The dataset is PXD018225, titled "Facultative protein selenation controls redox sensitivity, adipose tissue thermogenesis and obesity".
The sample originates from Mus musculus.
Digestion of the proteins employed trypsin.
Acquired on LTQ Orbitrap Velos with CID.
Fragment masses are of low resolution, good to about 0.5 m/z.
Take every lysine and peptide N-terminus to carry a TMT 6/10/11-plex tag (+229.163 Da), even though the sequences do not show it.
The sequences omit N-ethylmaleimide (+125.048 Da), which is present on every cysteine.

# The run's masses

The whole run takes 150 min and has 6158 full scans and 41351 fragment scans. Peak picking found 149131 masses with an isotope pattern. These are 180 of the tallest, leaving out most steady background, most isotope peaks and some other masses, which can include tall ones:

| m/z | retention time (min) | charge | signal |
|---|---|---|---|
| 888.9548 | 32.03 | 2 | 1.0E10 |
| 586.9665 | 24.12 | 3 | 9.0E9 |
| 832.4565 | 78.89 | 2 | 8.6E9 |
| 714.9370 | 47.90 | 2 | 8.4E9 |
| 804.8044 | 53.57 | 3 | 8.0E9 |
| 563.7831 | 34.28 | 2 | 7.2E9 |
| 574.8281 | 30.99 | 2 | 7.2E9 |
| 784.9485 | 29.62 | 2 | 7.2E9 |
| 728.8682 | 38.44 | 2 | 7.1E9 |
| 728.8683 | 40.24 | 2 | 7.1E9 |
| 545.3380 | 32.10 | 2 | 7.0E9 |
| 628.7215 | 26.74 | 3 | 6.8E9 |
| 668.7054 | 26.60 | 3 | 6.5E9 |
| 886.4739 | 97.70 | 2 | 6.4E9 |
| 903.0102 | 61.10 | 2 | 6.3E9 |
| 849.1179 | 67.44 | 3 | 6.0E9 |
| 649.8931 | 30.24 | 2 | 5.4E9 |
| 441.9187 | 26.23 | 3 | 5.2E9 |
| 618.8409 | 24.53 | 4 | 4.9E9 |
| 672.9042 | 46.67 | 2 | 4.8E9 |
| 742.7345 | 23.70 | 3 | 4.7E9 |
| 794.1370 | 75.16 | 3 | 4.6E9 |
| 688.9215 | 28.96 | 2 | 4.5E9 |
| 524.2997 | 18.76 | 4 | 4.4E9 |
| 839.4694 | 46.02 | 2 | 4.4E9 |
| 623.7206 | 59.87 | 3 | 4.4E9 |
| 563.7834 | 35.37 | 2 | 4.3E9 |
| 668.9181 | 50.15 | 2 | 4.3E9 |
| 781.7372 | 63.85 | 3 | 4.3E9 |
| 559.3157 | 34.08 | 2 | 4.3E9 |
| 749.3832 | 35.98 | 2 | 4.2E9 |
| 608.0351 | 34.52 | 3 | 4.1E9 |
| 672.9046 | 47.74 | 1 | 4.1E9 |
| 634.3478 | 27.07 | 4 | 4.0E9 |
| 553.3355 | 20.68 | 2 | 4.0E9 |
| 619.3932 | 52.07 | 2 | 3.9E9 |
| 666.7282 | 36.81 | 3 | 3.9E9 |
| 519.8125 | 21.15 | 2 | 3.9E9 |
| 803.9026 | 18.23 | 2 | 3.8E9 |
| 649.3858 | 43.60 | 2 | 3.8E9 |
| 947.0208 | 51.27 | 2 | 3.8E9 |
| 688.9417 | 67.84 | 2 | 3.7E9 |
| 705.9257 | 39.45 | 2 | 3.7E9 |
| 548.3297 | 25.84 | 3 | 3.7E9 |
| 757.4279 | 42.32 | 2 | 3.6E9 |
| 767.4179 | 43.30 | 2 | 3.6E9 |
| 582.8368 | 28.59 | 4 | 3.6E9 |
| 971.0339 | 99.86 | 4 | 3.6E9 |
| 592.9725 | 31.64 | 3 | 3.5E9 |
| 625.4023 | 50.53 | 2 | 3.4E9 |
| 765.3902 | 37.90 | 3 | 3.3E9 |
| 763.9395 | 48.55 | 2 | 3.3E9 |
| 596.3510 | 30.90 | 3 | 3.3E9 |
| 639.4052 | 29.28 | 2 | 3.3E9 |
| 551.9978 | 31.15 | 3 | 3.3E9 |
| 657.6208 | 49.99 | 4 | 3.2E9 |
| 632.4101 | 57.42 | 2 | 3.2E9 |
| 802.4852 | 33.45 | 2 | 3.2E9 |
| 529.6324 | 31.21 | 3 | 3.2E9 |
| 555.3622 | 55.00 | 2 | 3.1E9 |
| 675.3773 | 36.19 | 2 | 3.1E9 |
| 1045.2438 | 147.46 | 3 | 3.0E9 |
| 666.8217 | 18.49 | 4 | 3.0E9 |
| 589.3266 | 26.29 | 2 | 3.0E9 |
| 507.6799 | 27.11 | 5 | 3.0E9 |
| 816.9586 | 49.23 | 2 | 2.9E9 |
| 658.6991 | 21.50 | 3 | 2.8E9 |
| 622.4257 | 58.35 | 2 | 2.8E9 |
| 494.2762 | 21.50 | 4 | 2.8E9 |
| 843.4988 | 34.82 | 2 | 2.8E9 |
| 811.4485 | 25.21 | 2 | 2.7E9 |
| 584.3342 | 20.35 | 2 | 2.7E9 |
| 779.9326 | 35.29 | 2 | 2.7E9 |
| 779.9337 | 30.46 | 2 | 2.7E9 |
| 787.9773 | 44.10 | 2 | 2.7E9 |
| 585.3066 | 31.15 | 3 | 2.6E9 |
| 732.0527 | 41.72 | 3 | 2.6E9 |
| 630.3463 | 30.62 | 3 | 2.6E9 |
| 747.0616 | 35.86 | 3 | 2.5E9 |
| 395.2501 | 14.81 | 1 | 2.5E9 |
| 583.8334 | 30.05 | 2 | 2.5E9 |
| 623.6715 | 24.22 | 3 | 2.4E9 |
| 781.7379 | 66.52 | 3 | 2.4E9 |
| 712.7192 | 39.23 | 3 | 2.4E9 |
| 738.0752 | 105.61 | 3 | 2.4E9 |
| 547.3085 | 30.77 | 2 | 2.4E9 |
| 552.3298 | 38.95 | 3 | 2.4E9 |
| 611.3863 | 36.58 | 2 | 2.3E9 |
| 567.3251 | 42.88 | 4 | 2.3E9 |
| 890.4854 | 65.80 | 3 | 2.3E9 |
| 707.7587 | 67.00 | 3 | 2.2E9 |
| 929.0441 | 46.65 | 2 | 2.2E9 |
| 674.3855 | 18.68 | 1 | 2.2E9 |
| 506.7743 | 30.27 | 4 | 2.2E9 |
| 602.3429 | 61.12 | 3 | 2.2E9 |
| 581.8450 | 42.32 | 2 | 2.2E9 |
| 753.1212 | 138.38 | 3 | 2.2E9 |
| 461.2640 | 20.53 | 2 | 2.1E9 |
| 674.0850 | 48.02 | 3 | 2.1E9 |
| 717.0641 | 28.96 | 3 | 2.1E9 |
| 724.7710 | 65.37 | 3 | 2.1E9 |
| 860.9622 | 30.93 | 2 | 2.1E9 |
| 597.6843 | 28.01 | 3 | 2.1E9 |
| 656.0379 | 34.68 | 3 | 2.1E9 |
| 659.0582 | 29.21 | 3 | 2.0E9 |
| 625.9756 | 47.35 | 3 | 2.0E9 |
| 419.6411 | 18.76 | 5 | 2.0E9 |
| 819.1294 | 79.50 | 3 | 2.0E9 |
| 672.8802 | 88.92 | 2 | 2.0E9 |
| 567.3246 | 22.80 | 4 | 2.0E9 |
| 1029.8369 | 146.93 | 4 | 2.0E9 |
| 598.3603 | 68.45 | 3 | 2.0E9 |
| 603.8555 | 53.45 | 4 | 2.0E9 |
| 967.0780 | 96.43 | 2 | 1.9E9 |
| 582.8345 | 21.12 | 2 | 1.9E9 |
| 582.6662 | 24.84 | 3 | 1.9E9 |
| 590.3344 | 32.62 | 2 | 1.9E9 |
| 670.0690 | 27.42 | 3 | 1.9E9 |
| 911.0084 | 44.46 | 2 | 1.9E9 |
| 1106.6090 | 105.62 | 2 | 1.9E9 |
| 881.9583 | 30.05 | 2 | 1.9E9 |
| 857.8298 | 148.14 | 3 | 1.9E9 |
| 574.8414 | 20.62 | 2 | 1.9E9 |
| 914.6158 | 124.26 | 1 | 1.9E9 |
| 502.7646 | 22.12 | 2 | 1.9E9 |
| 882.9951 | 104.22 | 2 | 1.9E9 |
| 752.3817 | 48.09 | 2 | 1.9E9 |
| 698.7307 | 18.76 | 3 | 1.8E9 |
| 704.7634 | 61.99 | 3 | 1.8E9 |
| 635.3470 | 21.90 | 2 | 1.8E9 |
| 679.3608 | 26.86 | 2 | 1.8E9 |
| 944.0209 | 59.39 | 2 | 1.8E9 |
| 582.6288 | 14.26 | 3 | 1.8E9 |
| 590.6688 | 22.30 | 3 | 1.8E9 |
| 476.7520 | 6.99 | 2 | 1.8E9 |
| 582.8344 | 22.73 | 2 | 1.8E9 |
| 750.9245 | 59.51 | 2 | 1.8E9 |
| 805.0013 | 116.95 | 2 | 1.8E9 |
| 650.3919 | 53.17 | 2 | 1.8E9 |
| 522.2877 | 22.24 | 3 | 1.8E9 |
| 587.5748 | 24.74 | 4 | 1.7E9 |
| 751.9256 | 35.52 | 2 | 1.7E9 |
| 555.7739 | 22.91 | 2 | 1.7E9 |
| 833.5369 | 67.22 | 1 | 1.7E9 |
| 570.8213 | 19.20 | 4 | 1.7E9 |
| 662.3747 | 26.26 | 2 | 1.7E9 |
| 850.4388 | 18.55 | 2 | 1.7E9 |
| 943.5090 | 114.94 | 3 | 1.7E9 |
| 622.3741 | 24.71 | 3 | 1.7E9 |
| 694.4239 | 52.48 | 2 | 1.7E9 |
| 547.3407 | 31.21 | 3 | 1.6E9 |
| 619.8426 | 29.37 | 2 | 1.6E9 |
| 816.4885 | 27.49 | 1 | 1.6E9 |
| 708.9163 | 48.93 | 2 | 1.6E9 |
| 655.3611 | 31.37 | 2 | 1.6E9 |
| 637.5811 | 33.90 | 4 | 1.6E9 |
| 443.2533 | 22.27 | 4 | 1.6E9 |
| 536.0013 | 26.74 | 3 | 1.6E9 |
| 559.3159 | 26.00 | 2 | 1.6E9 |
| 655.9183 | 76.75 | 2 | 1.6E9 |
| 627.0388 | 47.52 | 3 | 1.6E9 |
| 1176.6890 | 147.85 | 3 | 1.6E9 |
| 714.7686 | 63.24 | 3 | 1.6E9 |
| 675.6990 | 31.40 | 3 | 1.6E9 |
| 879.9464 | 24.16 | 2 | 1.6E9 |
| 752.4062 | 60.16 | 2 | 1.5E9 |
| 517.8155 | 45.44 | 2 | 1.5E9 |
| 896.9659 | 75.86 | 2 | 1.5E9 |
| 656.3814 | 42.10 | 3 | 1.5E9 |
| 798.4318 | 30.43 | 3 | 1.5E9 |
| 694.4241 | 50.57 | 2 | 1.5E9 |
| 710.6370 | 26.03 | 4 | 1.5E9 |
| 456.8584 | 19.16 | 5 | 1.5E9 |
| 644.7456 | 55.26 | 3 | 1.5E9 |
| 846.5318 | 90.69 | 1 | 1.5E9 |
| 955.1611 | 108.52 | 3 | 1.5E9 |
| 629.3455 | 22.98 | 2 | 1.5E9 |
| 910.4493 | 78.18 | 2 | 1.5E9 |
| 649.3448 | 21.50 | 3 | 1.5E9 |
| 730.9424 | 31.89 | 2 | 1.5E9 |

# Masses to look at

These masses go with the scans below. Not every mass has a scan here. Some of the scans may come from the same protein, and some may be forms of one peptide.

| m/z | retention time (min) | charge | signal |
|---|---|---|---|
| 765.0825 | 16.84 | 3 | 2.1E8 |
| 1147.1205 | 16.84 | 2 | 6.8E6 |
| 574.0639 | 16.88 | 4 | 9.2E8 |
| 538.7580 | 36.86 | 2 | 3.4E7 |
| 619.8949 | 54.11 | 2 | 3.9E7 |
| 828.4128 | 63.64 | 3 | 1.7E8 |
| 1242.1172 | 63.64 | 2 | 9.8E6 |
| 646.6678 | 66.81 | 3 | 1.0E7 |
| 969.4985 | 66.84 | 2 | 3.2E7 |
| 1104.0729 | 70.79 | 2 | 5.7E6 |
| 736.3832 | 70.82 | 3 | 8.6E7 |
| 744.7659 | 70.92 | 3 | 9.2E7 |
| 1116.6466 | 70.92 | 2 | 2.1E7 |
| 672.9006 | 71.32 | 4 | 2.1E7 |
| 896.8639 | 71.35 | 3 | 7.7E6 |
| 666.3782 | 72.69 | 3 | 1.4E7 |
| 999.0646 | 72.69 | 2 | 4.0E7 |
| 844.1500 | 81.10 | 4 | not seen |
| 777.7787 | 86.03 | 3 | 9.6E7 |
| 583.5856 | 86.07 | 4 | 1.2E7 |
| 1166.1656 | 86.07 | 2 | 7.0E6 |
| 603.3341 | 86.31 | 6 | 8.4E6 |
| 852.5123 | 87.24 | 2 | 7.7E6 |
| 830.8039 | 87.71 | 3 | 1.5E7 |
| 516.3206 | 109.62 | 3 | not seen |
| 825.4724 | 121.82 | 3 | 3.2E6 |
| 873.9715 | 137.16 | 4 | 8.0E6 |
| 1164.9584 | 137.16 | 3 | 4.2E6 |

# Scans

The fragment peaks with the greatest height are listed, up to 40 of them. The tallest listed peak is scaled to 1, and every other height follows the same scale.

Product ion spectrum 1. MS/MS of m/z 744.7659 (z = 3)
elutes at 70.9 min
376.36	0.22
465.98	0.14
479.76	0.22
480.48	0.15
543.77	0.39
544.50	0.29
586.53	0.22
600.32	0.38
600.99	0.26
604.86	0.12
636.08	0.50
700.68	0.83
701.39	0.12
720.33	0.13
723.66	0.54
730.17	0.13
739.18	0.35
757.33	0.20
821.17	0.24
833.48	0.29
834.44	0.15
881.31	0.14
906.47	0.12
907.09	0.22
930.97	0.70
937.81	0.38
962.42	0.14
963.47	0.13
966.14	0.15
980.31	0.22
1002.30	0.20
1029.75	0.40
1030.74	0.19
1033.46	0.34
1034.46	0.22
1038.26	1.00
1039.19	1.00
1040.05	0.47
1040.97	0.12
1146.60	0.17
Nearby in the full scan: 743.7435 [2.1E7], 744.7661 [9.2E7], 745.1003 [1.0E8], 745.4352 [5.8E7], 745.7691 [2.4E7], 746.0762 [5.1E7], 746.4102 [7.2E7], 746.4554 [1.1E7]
Peak identities: 720.33 [y6] | 833.48 [y7] | 962.42 [y8] | 1033.46 [y9] | 1146.60 [y10] | 881.31 [y13++] | 937.81 [y14++] | 479.76 [b4++] | 543.77 [b5++] | 600.32 [b6++] | 636.08 [b7++] | 700.68 [b8++] | 757.33 [b9++] | 821.17 [b10++] | 906.47 [b12++] | 980.31 [b13++] | 1029.75 [b14++] | 739.18 [p-H2O+++] | 834.44 [y7 isotope] | 1034.46 [y9 isotope]
Candidate peptides:
1. ELKEQLAELQNGFVR (confident)
Protein: Golgin subfamily A member 2 (Golga2, Q921M4)

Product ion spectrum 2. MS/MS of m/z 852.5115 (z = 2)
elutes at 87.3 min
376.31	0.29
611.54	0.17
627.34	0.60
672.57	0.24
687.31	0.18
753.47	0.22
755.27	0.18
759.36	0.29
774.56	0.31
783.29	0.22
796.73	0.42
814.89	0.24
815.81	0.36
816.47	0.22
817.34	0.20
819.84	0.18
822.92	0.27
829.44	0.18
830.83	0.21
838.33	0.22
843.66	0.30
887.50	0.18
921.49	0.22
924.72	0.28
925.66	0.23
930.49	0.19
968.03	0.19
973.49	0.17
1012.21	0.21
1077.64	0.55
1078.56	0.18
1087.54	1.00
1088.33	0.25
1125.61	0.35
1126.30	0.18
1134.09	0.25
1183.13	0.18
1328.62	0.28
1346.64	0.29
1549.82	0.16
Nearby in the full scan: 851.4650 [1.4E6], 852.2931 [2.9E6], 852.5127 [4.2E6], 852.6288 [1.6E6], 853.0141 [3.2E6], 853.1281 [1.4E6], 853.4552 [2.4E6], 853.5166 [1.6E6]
Peak identities: 376.31 [y1] | 930.49 [y6] | 1077.64 [y7] | 1346.64 [y10] | 627.34 [b4] | 774.56 [b5] | 887.50 [b6] | 1328.62 [b10] | 672.57 [y4-NH3] | 843.66 [p-H2O++] | 1078.56 [y7 isotope]
Candidate peptides:
1. QGPDFLQSLIK (confident)
Protein: Arf-GAP with SH3 domain, ANK repeat and PH domain-containing protein 3 (Asap3, Q5U464)

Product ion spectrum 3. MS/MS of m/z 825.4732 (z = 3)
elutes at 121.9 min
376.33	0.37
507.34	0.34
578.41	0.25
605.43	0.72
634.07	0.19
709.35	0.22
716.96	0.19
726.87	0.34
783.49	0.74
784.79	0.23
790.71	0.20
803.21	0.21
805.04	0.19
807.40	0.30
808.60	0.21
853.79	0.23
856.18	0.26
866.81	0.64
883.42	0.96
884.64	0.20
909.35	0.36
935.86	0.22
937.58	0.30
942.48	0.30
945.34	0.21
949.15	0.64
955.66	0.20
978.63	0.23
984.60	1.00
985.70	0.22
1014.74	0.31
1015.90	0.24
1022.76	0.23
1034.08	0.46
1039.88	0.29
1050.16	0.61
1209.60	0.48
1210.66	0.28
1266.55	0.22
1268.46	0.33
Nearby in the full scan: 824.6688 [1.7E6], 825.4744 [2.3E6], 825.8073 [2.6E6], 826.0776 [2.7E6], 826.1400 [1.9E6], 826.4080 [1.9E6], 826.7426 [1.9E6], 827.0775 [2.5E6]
Peak identities: 376.33 [y1] | 507.34 [y2] | 578.41 [y3] | 709.35 [y4] | 909.35 [y6] | 1022.76 [y7] | 726.87 [b11++] | 783.49 [b12++] | 883.42 [b14++] | 949.15 [b15++] | 984.60 [b16++] | 1050.16 [b17++] | 978.63 [a7]
Candidate peptides:
1. LLVEHQGVSFLLAEMAMK (fairly confident)
Protein: Medium-chain specific acyl-CoA dehydrogenase, mitochondrial (Acadm, P45952)

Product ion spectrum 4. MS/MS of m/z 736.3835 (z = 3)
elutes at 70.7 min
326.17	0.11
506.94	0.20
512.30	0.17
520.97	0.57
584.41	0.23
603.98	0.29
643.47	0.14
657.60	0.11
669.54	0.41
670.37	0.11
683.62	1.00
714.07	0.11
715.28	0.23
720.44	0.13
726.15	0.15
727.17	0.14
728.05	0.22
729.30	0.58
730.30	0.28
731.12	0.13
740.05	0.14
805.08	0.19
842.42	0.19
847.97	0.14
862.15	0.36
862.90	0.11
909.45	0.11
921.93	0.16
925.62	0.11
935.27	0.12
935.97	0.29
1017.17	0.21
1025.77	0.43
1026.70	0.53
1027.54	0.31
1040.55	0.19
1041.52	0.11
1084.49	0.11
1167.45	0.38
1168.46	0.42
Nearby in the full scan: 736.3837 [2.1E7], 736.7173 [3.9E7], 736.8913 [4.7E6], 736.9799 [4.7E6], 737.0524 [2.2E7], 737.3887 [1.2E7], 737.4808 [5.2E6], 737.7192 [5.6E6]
Peak identities: 729.30 [y5] | 842.42 [y6] | 1167.45 [y8] | 669.54 [b4] | 1040.55 [b8] | 520.97 [b8++] | 683.62 [b10++] | 740.05 [b11++] | 862.15 [b13++] | 935.97 [b14++] | 1017.17 [b15++] | 909.45 [b7-NH3] | 584.41 [y8++ or a3] | 670.37 [b4 isotope] | 730.30 [y5 isotope] | 1041.52 [b8 isotope]
Candidate peptides:
1. ERPGLGSNPCIPFFYR (fairly confident)
Protein: Golgin subfamily A member 2 (Golga2, Q921M4)

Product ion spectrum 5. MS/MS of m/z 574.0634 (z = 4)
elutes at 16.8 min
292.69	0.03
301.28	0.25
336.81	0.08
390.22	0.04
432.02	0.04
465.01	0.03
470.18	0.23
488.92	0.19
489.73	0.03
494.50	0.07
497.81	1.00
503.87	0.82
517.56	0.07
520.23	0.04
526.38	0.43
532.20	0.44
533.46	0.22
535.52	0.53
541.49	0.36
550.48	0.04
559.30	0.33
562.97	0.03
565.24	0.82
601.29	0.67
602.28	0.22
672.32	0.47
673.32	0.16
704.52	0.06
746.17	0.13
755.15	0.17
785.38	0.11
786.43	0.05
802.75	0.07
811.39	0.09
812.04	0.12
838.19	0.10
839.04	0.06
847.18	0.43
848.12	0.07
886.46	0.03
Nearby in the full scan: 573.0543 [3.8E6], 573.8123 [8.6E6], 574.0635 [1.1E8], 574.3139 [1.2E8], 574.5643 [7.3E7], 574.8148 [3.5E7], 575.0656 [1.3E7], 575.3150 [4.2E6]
Peak identities: 390.22 [y4] | 601.29 [y6] | 672.32 [y7] | 336.81 [y7++] | 785.38 [y8] | 886.46 [y9] | 465.01 [b4++] | 533.46 [b5++] | 704.52 [b7++] | 755.15 [b8++] | 503.87 [b8+++] | 811.39 [b9++] | 541.49 [b9+++] | 847.18 [b10++] | 565.24 [b10+++] | 746.17 [b8-H2O++] | 838.19 [b10-H2O++] | 559.30 [a1] | 301.28 [y6++ or y3-H2O] | 602.28 [y6 isotope] | 673.32 [y7 isotope] | 786.43 [y8 isotope]
Candidate peptides:
1. KNNIHCNTIAPNAGSR (confident)
Protein: Peroxisomal multifunctional enzyme type 2 (Hsd17b4, P51660)

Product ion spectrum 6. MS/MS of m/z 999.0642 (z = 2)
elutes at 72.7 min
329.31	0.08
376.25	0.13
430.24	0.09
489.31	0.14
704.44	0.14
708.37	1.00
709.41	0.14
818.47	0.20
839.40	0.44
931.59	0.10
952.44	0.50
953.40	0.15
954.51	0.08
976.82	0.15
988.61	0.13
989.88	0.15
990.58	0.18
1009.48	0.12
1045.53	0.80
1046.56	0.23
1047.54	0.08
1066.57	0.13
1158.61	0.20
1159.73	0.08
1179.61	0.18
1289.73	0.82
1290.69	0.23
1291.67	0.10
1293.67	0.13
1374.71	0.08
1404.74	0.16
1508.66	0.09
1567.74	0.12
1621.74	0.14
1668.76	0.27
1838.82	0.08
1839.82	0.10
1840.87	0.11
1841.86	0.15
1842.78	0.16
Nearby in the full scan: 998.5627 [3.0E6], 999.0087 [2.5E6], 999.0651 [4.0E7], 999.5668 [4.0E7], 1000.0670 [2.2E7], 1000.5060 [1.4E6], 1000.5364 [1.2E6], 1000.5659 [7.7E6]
Peak identities: 376.25 [y1] | 489.31 [y2] | 704.44 [y4] | 818.47 [y5] | 931.59 [y6] | 988.61 [y7] | 1045.53 [y8] | 1158.61 [y9] | 1289.73 [y10] | 1404.74 [y11] | 1567.74 [y12] | 1668.76 [y13] | 329.31 [b1] | 430.24 [b2] | 708.37 [b4] | 839.40 [b5] | 952.44 [b6] | 1009.48 [b7] | 1066.57 [b8] | 1179.61 [b9] | 1293.67 [b10] | 1508.66 [b12] | 1621.74 [b13] | 989.88 [p-H2O++] | 709.41 [b4 isotope] | 953.40 [b6 isotope] | 1046.56 [y8 isotope] | 1159.73 [y9 isotope] | 1290.69 [y10 isotope]
Candidate peptides:
1. VTYDMIGGLNSQLK (confident)
Protein: ATPase family gene 2 protein homolog A (Afg2a, Q3UMC0)

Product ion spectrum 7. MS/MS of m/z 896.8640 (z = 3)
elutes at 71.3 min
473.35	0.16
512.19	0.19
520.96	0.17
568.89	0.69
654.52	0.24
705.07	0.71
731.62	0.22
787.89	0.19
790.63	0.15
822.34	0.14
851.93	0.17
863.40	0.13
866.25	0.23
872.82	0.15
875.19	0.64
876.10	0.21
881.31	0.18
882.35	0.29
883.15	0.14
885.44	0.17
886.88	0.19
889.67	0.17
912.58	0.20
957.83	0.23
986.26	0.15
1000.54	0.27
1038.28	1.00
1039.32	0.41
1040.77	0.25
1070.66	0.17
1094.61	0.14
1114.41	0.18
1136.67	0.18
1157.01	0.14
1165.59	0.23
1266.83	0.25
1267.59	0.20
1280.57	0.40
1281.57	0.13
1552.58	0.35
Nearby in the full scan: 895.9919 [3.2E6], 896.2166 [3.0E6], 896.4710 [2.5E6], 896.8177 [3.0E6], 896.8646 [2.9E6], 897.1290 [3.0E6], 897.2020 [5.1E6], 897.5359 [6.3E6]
Peak identities: 790.63 [y3] | 1040.77 [y5] | 520.96 [y5++] | 654.52 [y8++] | 705.07 [y9++] | 1070.66 [y16++] | 866.25 [b6] | 1094.61 [b8] | 1165.59 [b9] | 1280.57 [b10] | 1157.01 [b18++] | 1136.67 [y6-NH3] | 1281.57 [b10 isotope]
Candidate peptides:
1. AFTGFIVEADTPGIHIGKK (confident)
Protein: Medium-chain specific acyl-CoA dehydrogenase, mitochondrial (Acadm, P45952)

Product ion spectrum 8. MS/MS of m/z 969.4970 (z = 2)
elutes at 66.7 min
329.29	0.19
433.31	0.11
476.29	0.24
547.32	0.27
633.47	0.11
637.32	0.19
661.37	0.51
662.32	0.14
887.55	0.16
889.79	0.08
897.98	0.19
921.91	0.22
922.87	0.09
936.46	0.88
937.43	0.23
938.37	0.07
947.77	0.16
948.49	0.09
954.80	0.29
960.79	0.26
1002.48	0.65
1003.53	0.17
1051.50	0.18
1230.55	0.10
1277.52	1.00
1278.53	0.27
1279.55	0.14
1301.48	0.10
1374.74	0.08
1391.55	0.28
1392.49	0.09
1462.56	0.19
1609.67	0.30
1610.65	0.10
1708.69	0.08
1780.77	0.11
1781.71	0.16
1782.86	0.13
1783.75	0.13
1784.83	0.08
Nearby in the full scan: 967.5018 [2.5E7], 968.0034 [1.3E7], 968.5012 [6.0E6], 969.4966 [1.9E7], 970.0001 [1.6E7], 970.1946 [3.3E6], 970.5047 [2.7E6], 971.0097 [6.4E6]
Peak identities: 433.31 [y2] | 637.32 [y4] | 936.46 [y6] | 1051.50 [y7] | 1277.52 [y9] | 1391.55 [y10] | 1462.56 [y11] | 1609.67 [y12] | 329.29 [b1] | 476.29 [b2] | 547.32 [b3] | 661.37 [b4] | 887.55 [b6] | 1002.48 [b7] | 1230.55 [b8] | 1301.48 [b9] | 633.47 [a4] | 960.79 [p-H2O++] | 662.32 [b4 isotope] | 937.43 [y6 isotope] | 1003.53 [b7 isotope] | 1278.53 [y9 isotope] | 1392.49 [y10 isotope] | 1610.65 [y12 isotope]
Candidate peptides:
1. VFANPEDCAGFGK (confident)
Protein: Microsomal glutathione S-transferase 1 (Mgst1, Q91VS7)

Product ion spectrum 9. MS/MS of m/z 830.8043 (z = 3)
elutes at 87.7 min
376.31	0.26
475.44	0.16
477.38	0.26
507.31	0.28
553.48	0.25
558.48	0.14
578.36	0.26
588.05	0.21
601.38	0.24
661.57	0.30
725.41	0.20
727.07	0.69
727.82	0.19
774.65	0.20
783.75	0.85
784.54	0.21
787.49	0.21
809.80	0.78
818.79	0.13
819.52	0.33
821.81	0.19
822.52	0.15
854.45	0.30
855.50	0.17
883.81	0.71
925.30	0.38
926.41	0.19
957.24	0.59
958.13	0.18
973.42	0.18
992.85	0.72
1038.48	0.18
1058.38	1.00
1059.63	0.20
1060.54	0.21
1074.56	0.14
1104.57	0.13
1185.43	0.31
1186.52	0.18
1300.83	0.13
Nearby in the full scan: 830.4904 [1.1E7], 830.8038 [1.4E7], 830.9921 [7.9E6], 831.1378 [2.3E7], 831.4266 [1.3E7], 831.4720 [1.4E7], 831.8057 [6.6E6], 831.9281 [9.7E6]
Against scan 3, this peptide measures about 15.99 Da heavier. The peaks in common include that scan's b11++, b12++, b14++, y1, y2 and y3. Shifted by that mass, divided by the ion's charge: scan 3's b15++ to 957.24, b16++ to 992.85, b17++ to 1058.38, y4 to 725.41, y6 to 925.30.
Peak identities: 376.31 [y1] | 507.31 [y2] | 578.36 [y3] | 725.41 [y4] | 854.45 [y5] | 925.30 [y6] | 1038.48 [y7] | 1074.56 [y17++] | 475.44 [b6++] | 553.48 [b8++] | 727.07 [b11++] | 783.75 [b12++] | 883.81 [b14++] | 957.24 [b15++] | 992.85 [b16++] | 1058.38 [b17++] | 588.05 [b9-H2O++] | 661.57 [b10-H2O++] | 774.65 [b12-H2O++] | 855.50 [y5 isotope] | 926.41 [y6 isotope]
Candidate peptides:
1. LLVEHQGVSFLLAEM(+15.99)AMK (confident)
Protein: Medium-chain specific acyl-CoA dehydrogenase, mitochondrial (Acadm, P45952)

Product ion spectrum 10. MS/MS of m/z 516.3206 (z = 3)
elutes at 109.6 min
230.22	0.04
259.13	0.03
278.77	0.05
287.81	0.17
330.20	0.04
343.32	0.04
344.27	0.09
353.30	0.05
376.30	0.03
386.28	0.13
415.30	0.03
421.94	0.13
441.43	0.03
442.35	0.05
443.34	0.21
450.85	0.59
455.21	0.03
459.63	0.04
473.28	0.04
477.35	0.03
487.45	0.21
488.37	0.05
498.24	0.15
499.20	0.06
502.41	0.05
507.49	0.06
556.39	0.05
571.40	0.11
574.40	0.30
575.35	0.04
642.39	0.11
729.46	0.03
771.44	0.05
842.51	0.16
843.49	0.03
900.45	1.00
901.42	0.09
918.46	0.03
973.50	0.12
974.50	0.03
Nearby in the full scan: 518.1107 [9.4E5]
Peak identities: 376.30 [y1] | 477.35 [y2] | 574.40 [y3] | 287.81 [y3++] | 353.30 [y4++] | 343.32 [b1] | 729.46 [b4] | 842.51 [b5] | 421.94 [b5++] | 973.50 [b6] | 487.45 [b6++] | 556.39 [y3-H2O] | 344.27 [y4-H2O++] | 575.35 [y3 isotope] | 843.49 [b5 isotope] | 974.50 [b6 isotope]
Candidate peptides:
1. LWSLLMPTK (confident)
Protein: ELMO domain-containing protein 2 (Elmod2, Q8BGF6)

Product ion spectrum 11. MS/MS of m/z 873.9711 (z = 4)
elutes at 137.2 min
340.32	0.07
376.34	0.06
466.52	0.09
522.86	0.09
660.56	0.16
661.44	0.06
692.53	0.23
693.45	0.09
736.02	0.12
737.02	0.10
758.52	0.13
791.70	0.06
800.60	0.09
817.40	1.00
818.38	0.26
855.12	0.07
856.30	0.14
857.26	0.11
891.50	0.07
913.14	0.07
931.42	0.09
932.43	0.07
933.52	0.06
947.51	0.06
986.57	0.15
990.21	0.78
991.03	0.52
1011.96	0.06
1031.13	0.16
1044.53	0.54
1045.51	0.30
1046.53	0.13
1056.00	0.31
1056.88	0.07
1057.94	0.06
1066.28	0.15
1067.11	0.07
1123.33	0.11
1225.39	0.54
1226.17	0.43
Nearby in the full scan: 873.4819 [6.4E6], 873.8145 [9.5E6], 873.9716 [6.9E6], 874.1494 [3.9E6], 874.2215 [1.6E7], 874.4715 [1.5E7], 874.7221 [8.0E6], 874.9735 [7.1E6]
Peak identities: 376.34 [y1] | 856.30 [y13++] | 913.14 [y14++] | 990.21 [y16++] | 660.56 [y16+++] | 1056.00 [y17++] | 1225.39 [y20++] | 817.40 [y20+++] | 855.12 [y21+++] | 931.42 [b6] | 1044.53 [b7] | 522.86 [b7++] | 692.53 [b10++] | 891.50 [b14++] | 736.02 [y11++ or y18-H2O+++] | 1045.51 [b7 isotope]
Candidate peptides:
1. ETLNMLLPEIMPGLIQGYDNSESSVRK (fairly confident)
Protein: CLIP-associating protein 2 (Clasp2, Q8BRT1)

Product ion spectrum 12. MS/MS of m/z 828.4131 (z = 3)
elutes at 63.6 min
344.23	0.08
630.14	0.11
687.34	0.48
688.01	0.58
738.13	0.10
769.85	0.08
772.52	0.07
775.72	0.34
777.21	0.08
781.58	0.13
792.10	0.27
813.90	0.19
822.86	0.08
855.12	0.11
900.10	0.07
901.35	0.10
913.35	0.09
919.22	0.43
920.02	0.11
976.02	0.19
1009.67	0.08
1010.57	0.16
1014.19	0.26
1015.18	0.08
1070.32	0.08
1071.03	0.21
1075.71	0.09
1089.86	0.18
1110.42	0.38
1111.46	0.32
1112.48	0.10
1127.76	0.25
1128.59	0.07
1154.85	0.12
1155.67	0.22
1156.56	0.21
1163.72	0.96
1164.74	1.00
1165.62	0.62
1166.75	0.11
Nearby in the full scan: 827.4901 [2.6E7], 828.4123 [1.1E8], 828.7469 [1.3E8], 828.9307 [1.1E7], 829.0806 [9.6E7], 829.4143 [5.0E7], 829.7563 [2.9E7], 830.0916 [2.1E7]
Peak identities: 1009.67 [y7] | 1110.42 [y8] | 792.10 [y10++] | 900.10 [y12++] | 1014.19 [y13++] | 1070.32 [y14++] | 344.23 [b1] | 901.35 [b5] | 687.34 [b7++] | 738.13 [b8++] | 781.58 [b9++] | 855.12 [b10++] | 919.22 [b11++] | 1089.86 [b13++] | 630.14 [b6++ or y4-NH3] | 1111.46 [y8 isotope]
Candidate peptides:
1. NICSEKDTSFQICMR (confident)
Protein: ELMO domain-containing protein 2 (Elmod2, Q8BGF6)

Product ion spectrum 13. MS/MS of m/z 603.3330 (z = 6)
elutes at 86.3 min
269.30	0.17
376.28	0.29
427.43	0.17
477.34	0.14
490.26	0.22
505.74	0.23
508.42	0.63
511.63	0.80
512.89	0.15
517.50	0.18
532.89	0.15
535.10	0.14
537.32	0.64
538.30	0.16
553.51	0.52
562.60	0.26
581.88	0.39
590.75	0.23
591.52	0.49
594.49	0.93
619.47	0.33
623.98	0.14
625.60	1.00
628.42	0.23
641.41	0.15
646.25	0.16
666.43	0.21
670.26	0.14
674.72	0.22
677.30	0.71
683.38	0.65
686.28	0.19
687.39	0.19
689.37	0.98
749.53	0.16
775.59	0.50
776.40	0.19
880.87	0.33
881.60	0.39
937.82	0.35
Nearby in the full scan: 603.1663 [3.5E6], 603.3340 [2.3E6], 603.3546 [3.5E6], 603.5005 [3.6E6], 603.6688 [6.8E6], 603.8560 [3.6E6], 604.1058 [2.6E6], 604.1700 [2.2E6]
Peak identities: 376.28 [y1] | 477.34 [y6++] | 562.60 [y8++] | 641.41 [y10++] | 749.53 [y12++] | 689.37 [y17+++] | 686.28 [b3] | 775.59 [b9++]
Candidate peptides:
1. ICDFSNASKPQTIQESTGGIVEVLHK picked at isotope +1 (leaning)
2. ICDFSN(+0.98)ASKPQTIQESTGGIVEVLHK (doubtful)
Protein: Peroxisomal multifunctional enzyme type 2 (Hsd17b4, P51660)

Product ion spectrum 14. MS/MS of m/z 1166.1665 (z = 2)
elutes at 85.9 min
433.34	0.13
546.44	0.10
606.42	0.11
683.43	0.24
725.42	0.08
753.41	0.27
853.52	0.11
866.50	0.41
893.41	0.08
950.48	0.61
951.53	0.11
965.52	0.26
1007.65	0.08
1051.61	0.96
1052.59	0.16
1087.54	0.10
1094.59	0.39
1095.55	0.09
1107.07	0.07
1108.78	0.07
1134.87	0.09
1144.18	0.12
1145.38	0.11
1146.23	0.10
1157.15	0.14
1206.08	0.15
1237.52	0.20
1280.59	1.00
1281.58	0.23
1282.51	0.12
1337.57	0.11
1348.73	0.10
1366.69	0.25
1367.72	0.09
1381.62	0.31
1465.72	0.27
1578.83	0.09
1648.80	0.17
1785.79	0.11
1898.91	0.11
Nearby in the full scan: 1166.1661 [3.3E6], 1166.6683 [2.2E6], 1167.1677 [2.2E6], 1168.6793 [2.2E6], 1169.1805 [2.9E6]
Compared with scan 7, this peptide measures about 357.25 Da lighter. Recurring here: scan 7's b6, b8 and b10. Moved by the same mass: scan 7's y3 to 433.34 (y2 here), y5 to 683.43 (y4 here).
Peak identities: 433.34 [y2] | 546.44 [y3] | 683.43 [y4] | 853.52 [y6] | 950.48 [y7] | 1051.61 [y8] | 1237.52 [y10] | 1366.69 [y11] | 1465.72 [y12] | 1578.83 [y13] | 606.42 [b4] | 753.41 [b5] | 866.50 [b6] | 965.52 [b7] | 1094.59 [b8] | 1280.59 [b10] | 1381.62 [b11] | 1648.80 [b14] | 1785.79 [b15] | 893.41 [b15++] | 1898.91 [b16] | 1348.73 [y11-H2O] | 725.42 [a5] | 1157.15 [p-H2O++] | 951.53 [y7 isotope] | 1052.59 [y8 isotope] | 1095.55 [b8 isotope] | 1281.58 [b10 isotope] | 1367.72 [y11 isotope]
Candidate peptides:
1. AFTGFIVEADTPGIHIGK (confident)
Protein: Medium-chain specific acyl-CoA dehydrogenase, mitochondrial (Acadm, P45952)

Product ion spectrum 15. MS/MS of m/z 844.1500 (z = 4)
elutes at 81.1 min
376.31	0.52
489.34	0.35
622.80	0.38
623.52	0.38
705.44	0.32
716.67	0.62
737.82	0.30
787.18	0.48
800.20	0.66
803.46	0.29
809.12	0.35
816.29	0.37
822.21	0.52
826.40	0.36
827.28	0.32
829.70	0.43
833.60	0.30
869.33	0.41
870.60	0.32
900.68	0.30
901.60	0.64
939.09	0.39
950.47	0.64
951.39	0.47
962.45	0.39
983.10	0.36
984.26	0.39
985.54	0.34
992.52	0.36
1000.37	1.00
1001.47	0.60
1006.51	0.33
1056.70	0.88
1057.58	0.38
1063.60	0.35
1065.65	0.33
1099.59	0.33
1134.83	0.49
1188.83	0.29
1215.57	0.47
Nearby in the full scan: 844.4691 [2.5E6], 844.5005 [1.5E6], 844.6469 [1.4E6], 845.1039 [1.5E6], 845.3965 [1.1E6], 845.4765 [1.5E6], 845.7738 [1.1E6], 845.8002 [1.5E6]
Peak identities: 376.31 [y1] | 489.34 [y2] | 737.82 [y13++] | 901.60 [y15++] | 983.10 [y16++] | 816.29 [b5] | 950.47 [b12++] | 1065.65 [b14++]
Candidate peptides:
1. MTEQPM(+15.99)M(+15.99)CAYCVTEPSAGSDVAAIK (doubtful)
2. M(+15.99)TEQPMM(+15.99)CAYCVTEPSAGSDVAAIK (doubtful)
3. M(+15.99)TEQPM(+15.99)MCAYCVTEPSAGSDVAAIK (doubtful)
Protein: Medium-chain specific acyl-CoA dehydrogenase, mitochondrial (Acadm, P45952)

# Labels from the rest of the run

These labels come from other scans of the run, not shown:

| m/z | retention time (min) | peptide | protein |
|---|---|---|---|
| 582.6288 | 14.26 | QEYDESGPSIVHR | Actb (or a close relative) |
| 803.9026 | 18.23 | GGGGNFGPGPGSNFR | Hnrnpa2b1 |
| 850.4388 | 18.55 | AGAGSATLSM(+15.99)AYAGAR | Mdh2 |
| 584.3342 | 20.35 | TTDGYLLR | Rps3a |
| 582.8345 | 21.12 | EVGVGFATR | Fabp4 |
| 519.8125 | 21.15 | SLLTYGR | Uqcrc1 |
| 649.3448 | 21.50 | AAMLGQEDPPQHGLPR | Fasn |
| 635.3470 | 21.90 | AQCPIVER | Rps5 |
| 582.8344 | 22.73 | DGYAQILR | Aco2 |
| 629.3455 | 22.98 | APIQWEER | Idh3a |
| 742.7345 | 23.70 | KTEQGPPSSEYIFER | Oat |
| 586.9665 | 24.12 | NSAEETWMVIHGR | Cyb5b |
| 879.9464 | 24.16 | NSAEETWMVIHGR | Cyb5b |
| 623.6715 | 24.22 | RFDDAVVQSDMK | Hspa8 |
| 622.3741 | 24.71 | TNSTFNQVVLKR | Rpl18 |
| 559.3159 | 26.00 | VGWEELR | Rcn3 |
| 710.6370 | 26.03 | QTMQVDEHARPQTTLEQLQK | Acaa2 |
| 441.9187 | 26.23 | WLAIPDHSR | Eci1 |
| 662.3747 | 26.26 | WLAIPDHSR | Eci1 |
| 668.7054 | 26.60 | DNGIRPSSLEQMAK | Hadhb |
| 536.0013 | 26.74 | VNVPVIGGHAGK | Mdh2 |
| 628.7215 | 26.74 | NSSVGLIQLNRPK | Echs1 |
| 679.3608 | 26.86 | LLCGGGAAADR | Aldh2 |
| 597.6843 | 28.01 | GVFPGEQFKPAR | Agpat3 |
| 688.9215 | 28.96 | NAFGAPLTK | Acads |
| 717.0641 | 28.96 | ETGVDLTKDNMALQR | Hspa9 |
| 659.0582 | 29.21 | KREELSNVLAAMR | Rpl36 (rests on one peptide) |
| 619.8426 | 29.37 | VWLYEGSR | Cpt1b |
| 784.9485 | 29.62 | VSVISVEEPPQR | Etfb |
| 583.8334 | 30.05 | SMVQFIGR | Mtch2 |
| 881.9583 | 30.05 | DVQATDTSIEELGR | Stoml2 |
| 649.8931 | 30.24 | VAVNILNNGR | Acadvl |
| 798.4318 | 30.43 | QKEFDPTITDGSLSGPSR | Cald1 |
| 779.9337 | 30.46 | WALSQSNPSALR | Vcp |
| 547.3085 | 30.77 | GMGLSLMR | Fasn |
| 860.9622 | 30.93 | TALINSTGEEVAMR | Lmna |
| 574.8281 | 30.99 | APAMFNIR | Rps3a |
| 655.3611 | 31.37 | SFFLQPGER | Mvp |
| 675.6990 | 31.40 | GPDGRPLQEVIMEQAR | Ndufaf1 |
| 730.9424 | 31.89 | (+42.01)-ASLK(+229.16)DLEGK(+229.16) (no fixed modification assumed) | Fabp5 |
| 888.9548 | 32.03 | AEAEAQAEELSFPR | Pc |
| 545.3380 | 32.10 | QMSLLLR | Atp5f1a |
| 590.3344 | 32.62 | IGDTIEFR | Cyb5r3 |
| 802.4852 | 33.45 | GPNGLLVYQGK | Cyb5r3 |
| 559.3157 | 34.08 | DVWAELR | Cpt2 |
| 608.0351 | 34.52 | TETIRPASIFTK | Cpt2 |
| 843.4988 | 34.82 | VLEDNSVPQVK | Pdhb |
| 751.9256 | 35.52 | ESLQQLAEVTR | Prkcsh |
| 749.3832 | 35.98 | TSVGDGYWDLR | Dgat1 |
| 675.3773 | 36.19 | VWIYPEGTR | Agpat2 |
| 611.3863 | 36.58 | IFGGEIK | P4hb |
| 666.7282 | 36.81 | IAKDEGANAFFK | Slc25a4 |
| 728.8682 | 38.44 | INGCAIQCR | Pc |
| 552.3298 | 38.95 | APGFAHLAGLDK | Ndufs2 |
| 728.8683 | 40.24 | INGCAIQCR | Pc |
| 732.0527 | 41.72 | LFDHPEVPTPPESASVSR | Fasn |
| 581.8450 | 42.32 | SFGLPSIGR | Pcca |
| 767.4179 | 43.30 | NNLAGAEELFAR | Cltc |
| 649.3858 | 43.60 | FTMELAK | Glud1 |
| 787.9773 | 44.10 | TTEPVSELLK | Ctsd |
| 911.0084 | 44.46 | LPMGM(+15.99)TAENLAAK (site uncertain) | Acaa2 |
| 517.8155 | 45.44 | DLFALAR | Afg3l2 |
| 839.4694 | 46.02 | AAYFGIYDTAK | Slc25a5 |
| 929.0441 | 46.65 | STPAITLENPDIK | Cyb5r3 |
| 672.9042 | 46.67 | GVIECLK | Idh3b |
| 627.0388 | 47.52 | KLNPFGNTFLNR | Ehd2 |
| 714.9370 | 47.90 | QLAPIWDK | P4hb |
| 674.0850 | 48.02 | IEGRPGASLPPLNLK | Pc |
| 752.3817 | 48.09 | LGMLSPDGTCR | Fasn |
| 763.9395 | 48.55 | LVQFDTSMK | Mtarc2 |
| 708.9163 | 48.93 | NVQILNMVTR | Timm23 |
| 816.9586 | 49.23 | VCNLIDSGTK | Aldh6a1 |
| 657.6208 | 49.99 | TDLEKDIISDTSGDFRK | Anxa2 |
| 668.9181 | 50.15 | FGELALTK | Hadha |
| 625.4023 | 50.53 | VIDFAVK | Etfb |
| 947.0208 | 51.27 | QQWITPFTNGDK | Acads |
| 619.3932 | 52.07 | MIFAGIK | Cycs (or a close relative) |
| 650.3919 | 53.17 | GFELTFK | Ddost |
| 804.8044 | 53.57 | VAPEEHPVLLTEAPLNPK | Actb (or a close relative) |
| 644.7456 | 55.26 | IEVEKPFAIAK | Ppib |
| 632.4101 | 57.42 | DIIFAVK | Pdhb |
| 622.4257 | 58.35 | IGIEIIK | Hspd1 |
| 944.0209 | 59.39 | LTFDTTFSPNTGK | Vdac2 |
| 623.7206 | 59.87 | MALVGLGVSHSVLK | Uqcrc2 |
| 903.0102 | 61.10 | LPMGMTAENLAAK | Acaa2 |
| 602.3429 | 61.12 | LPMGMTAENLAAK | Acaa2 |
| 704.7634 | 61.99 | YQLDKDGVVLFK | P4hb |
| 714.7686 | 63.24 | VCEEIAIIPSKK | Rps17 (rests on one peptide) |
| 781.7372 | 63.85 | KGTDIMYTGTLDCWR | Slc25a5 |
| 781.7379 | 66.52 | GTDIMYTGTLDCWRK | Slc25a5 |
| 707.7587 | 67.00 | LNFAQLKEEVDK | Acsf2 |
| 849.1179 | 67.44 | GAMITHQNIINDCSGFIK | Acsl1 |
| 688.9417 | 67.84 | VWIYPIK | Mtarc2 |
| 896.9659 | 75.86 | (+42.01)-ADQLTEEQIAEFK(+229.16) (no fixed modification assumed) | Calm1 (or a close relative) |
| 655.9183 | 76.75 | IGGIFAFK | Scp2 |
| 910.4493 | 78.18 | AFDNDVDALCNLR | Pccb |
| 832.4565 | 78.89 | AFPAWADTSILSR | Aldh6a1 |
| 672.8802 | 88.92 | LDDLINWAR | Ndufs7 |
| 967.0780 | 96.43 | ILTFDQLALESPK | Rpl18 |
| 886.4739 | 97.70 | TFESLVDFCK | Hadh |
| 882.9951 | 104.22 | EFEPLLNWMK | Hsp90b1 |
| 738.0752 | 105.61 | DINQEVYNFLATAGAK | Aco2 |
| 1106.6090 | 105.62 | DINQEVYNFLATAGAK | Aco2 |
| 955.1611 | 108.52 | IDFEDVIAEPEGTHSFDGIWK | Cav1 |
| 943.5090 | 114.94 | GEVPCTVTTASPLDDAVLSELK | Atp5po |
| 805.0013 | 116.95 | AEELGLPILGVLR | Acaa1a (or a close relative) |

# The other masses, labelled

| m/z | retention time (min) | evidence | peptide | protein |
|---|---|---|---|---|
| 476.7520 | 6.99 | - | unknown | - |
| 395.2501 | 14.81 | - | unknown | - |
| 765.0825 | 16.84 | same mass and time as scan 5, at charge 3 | KNNIHCNTIAPNAGSR | Hsd17b4 |
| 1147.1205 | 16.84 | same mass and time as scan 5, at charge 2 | KNNIHCNTIAPNAGSR | Hsd17b4 |
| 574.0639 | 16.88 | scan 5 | KNNIHCNTIAPNAGSR | Hsd17b4 |
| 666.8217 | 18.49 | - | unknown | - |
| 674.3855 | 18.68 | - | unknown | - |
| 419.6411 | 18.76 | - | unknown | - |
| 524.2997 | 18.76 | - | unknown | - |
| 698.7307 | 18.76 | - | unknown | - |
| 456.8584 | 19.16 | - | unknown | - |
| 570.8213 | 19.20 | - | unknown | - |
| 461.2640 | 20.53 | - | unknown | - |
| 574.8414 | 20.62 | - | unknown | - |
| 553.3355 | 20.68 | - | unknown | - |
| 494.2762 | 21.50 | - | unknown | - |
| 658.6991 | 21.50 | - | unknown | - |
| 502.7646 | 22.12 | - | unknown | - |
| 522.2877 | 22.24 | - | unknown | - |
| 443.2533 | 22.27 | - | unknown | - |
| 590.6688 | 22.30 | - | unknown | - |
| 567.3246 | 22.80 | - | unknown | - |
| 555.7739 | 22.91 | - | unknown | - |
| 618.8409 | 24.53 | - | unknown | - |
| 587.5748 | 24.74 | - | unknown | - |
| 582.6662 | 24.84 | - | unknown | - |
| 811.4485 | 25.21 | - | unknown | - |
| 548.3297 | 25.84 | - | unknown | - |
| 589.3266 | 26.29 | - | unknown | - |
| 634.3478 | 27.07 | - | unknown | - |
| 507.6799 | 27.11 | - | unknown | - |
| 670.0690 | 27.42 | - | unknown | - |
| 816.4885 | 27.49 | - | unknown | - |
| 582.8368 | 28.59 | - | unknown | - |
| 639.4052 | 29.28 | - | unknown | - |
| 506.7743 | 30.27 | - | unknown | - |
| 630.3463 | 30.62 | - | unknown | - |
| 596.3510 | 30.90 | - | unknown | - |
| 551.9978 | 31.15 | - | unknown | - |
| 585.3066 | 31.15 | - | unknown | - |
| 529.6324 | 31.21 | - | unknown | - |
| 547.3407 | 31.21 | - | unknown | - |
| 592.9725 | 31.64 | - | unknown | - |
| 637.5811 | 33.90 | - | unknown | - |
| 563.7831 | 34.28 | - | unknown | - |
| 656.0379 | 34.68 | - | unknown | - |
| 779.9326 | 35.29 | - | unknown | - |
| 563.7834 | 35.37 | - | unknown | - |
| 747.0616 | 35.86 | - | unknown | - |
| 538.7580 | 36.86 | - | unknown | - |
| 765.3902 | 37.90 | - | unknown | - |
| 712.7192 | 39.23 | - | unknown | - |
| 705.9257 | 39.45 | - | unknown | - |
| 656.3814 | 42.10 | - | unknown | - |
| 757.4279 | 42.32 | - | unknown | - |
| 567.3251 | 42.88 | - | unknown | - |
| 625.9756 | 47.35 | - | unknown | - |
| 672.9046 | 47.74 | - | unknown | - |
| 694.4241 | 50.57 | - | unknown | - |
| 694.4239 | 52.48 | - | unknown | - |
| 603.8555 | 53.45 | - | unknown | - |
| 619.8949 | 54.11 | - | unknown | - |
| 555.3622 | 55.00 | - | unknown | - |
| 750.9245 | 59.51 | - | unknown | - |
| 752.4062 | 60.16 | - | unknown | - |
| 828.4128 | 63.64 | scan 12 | NICSEKDTSFQICMR | Elmod2 |
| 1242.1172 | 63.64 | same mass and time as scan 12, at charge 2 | NICSEKDTSFQICMR | Elmod2 |
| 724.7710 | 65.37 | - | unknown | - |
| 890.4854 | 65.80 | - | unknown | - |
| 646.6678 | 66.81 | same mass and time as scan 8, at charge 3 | VFANPEDCAGFGK | Mgst1 |
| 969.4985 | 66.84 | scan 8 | VFANPEDCAGFGK | Mgst1 |
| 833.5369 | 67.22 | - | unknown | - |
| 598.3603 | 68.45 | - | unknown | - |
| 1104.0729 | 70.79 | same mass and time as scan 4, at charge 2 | ERPGLGSNPCIPFFYR | Golga2 |
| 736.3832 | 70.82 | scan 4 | ERPGLGSNPCIPFFYR | Golga2 |
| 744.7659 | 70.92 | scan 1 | ELKEQLAELQNGFVR | Golga2 |
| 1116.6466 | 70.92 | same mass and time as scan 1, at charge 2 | ELKEQLAELQNGFVR | Golga2 |
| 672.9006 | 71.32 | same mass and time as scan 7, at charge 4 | AFTGFIVEADTPGIHIGKK | Acadm |
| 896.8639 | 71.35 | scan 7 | AFTGFIVEADTPGIHIGKK | Acadm |
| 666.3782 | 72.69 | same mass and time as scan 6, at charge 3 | VTYDMIGGLNSQLK | Afg2a |
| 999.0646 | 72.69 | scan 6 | VTYDMIGGLNSQLK | Afg2a |
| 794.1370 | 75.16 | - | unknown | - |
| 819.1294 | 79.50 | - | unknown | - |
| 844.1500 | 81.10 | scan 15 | MTEQPM(+15.99)M(+15.99)CAYCVTEPSAGSDVAAIK (site uncertain) | Acadm |
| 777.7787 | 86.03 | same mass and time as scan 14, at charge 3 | AFTGFIVEADTPGIHIGK | Acadm |
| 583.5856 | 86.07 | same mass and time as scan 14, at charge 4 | AFTGFIVEADTPGIHIGK | Acadm |
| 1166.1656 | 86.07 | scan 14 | AFTGFIVEADTPGIHIGK | Acadm |
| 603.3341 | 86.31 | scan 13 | ICDFSNASKPQTIQESTGGIVEVLHK picked at isotope +1 (uncertain) | Hsd17b4 |
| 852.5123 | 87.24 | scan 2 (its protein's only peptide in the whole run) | QGPDFLQSLIK | Asap3 (rests on one peptide) |
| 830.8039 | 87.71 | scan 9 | LLVEHQGVSFLLAEM(+15.99)AMK | Acadm |
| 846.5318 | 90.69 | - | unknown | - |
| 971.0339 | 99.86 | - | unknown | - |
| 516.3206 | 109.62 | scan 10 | LWSLLMPTK | Elmod2 |
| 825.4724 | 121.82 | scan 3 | LLVEHQGVSFLLAEMAMK | Acadm |
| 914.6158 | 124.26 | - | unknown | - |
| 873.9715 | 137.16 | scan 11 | ETLNMLLPEIMPGLIQGYDNSESSVRK | Clasp2 |
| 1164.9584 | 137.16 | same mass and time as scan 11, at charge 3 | ETLNMLLPEIMPGLIQGYDNSESSVRK | Clasp2 |
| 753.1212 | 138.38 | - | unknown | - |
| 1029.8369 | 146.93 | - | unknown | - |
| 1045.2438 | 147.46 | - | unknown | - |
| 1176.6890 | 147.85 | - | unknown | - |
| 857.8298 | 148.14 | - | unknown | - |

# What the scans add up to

- Scans 1 and 4: 2 peptides of Golgin subfamily A member 2 (Golga2, Q921M4). These scans cover residues 544-558 and 972-987 of its 999 residues.
- Scans 3, 7, 9, 14 and 15: 4 peptides of Medium-chain specific acyl-CoA dehydrogenase, mitochondrial (Acadm, P45952). These scans cover residues 149-173, 218-236 and 312-329 of its 421 residues.
- Scans 5 and 13: 2 peptides of Peroxisomal multifunctional enzyme type 2 (Hsd17b4, P51660). These scans cover residues 184-199 and 276-301 of its 735 residues.
- Scans 10 and 12: 2 peptides of ELMO domain-containing protein 2 (Elmod2, Q8BGF6). These scans cover residues 82-96 and 134-142 of its 293 residues.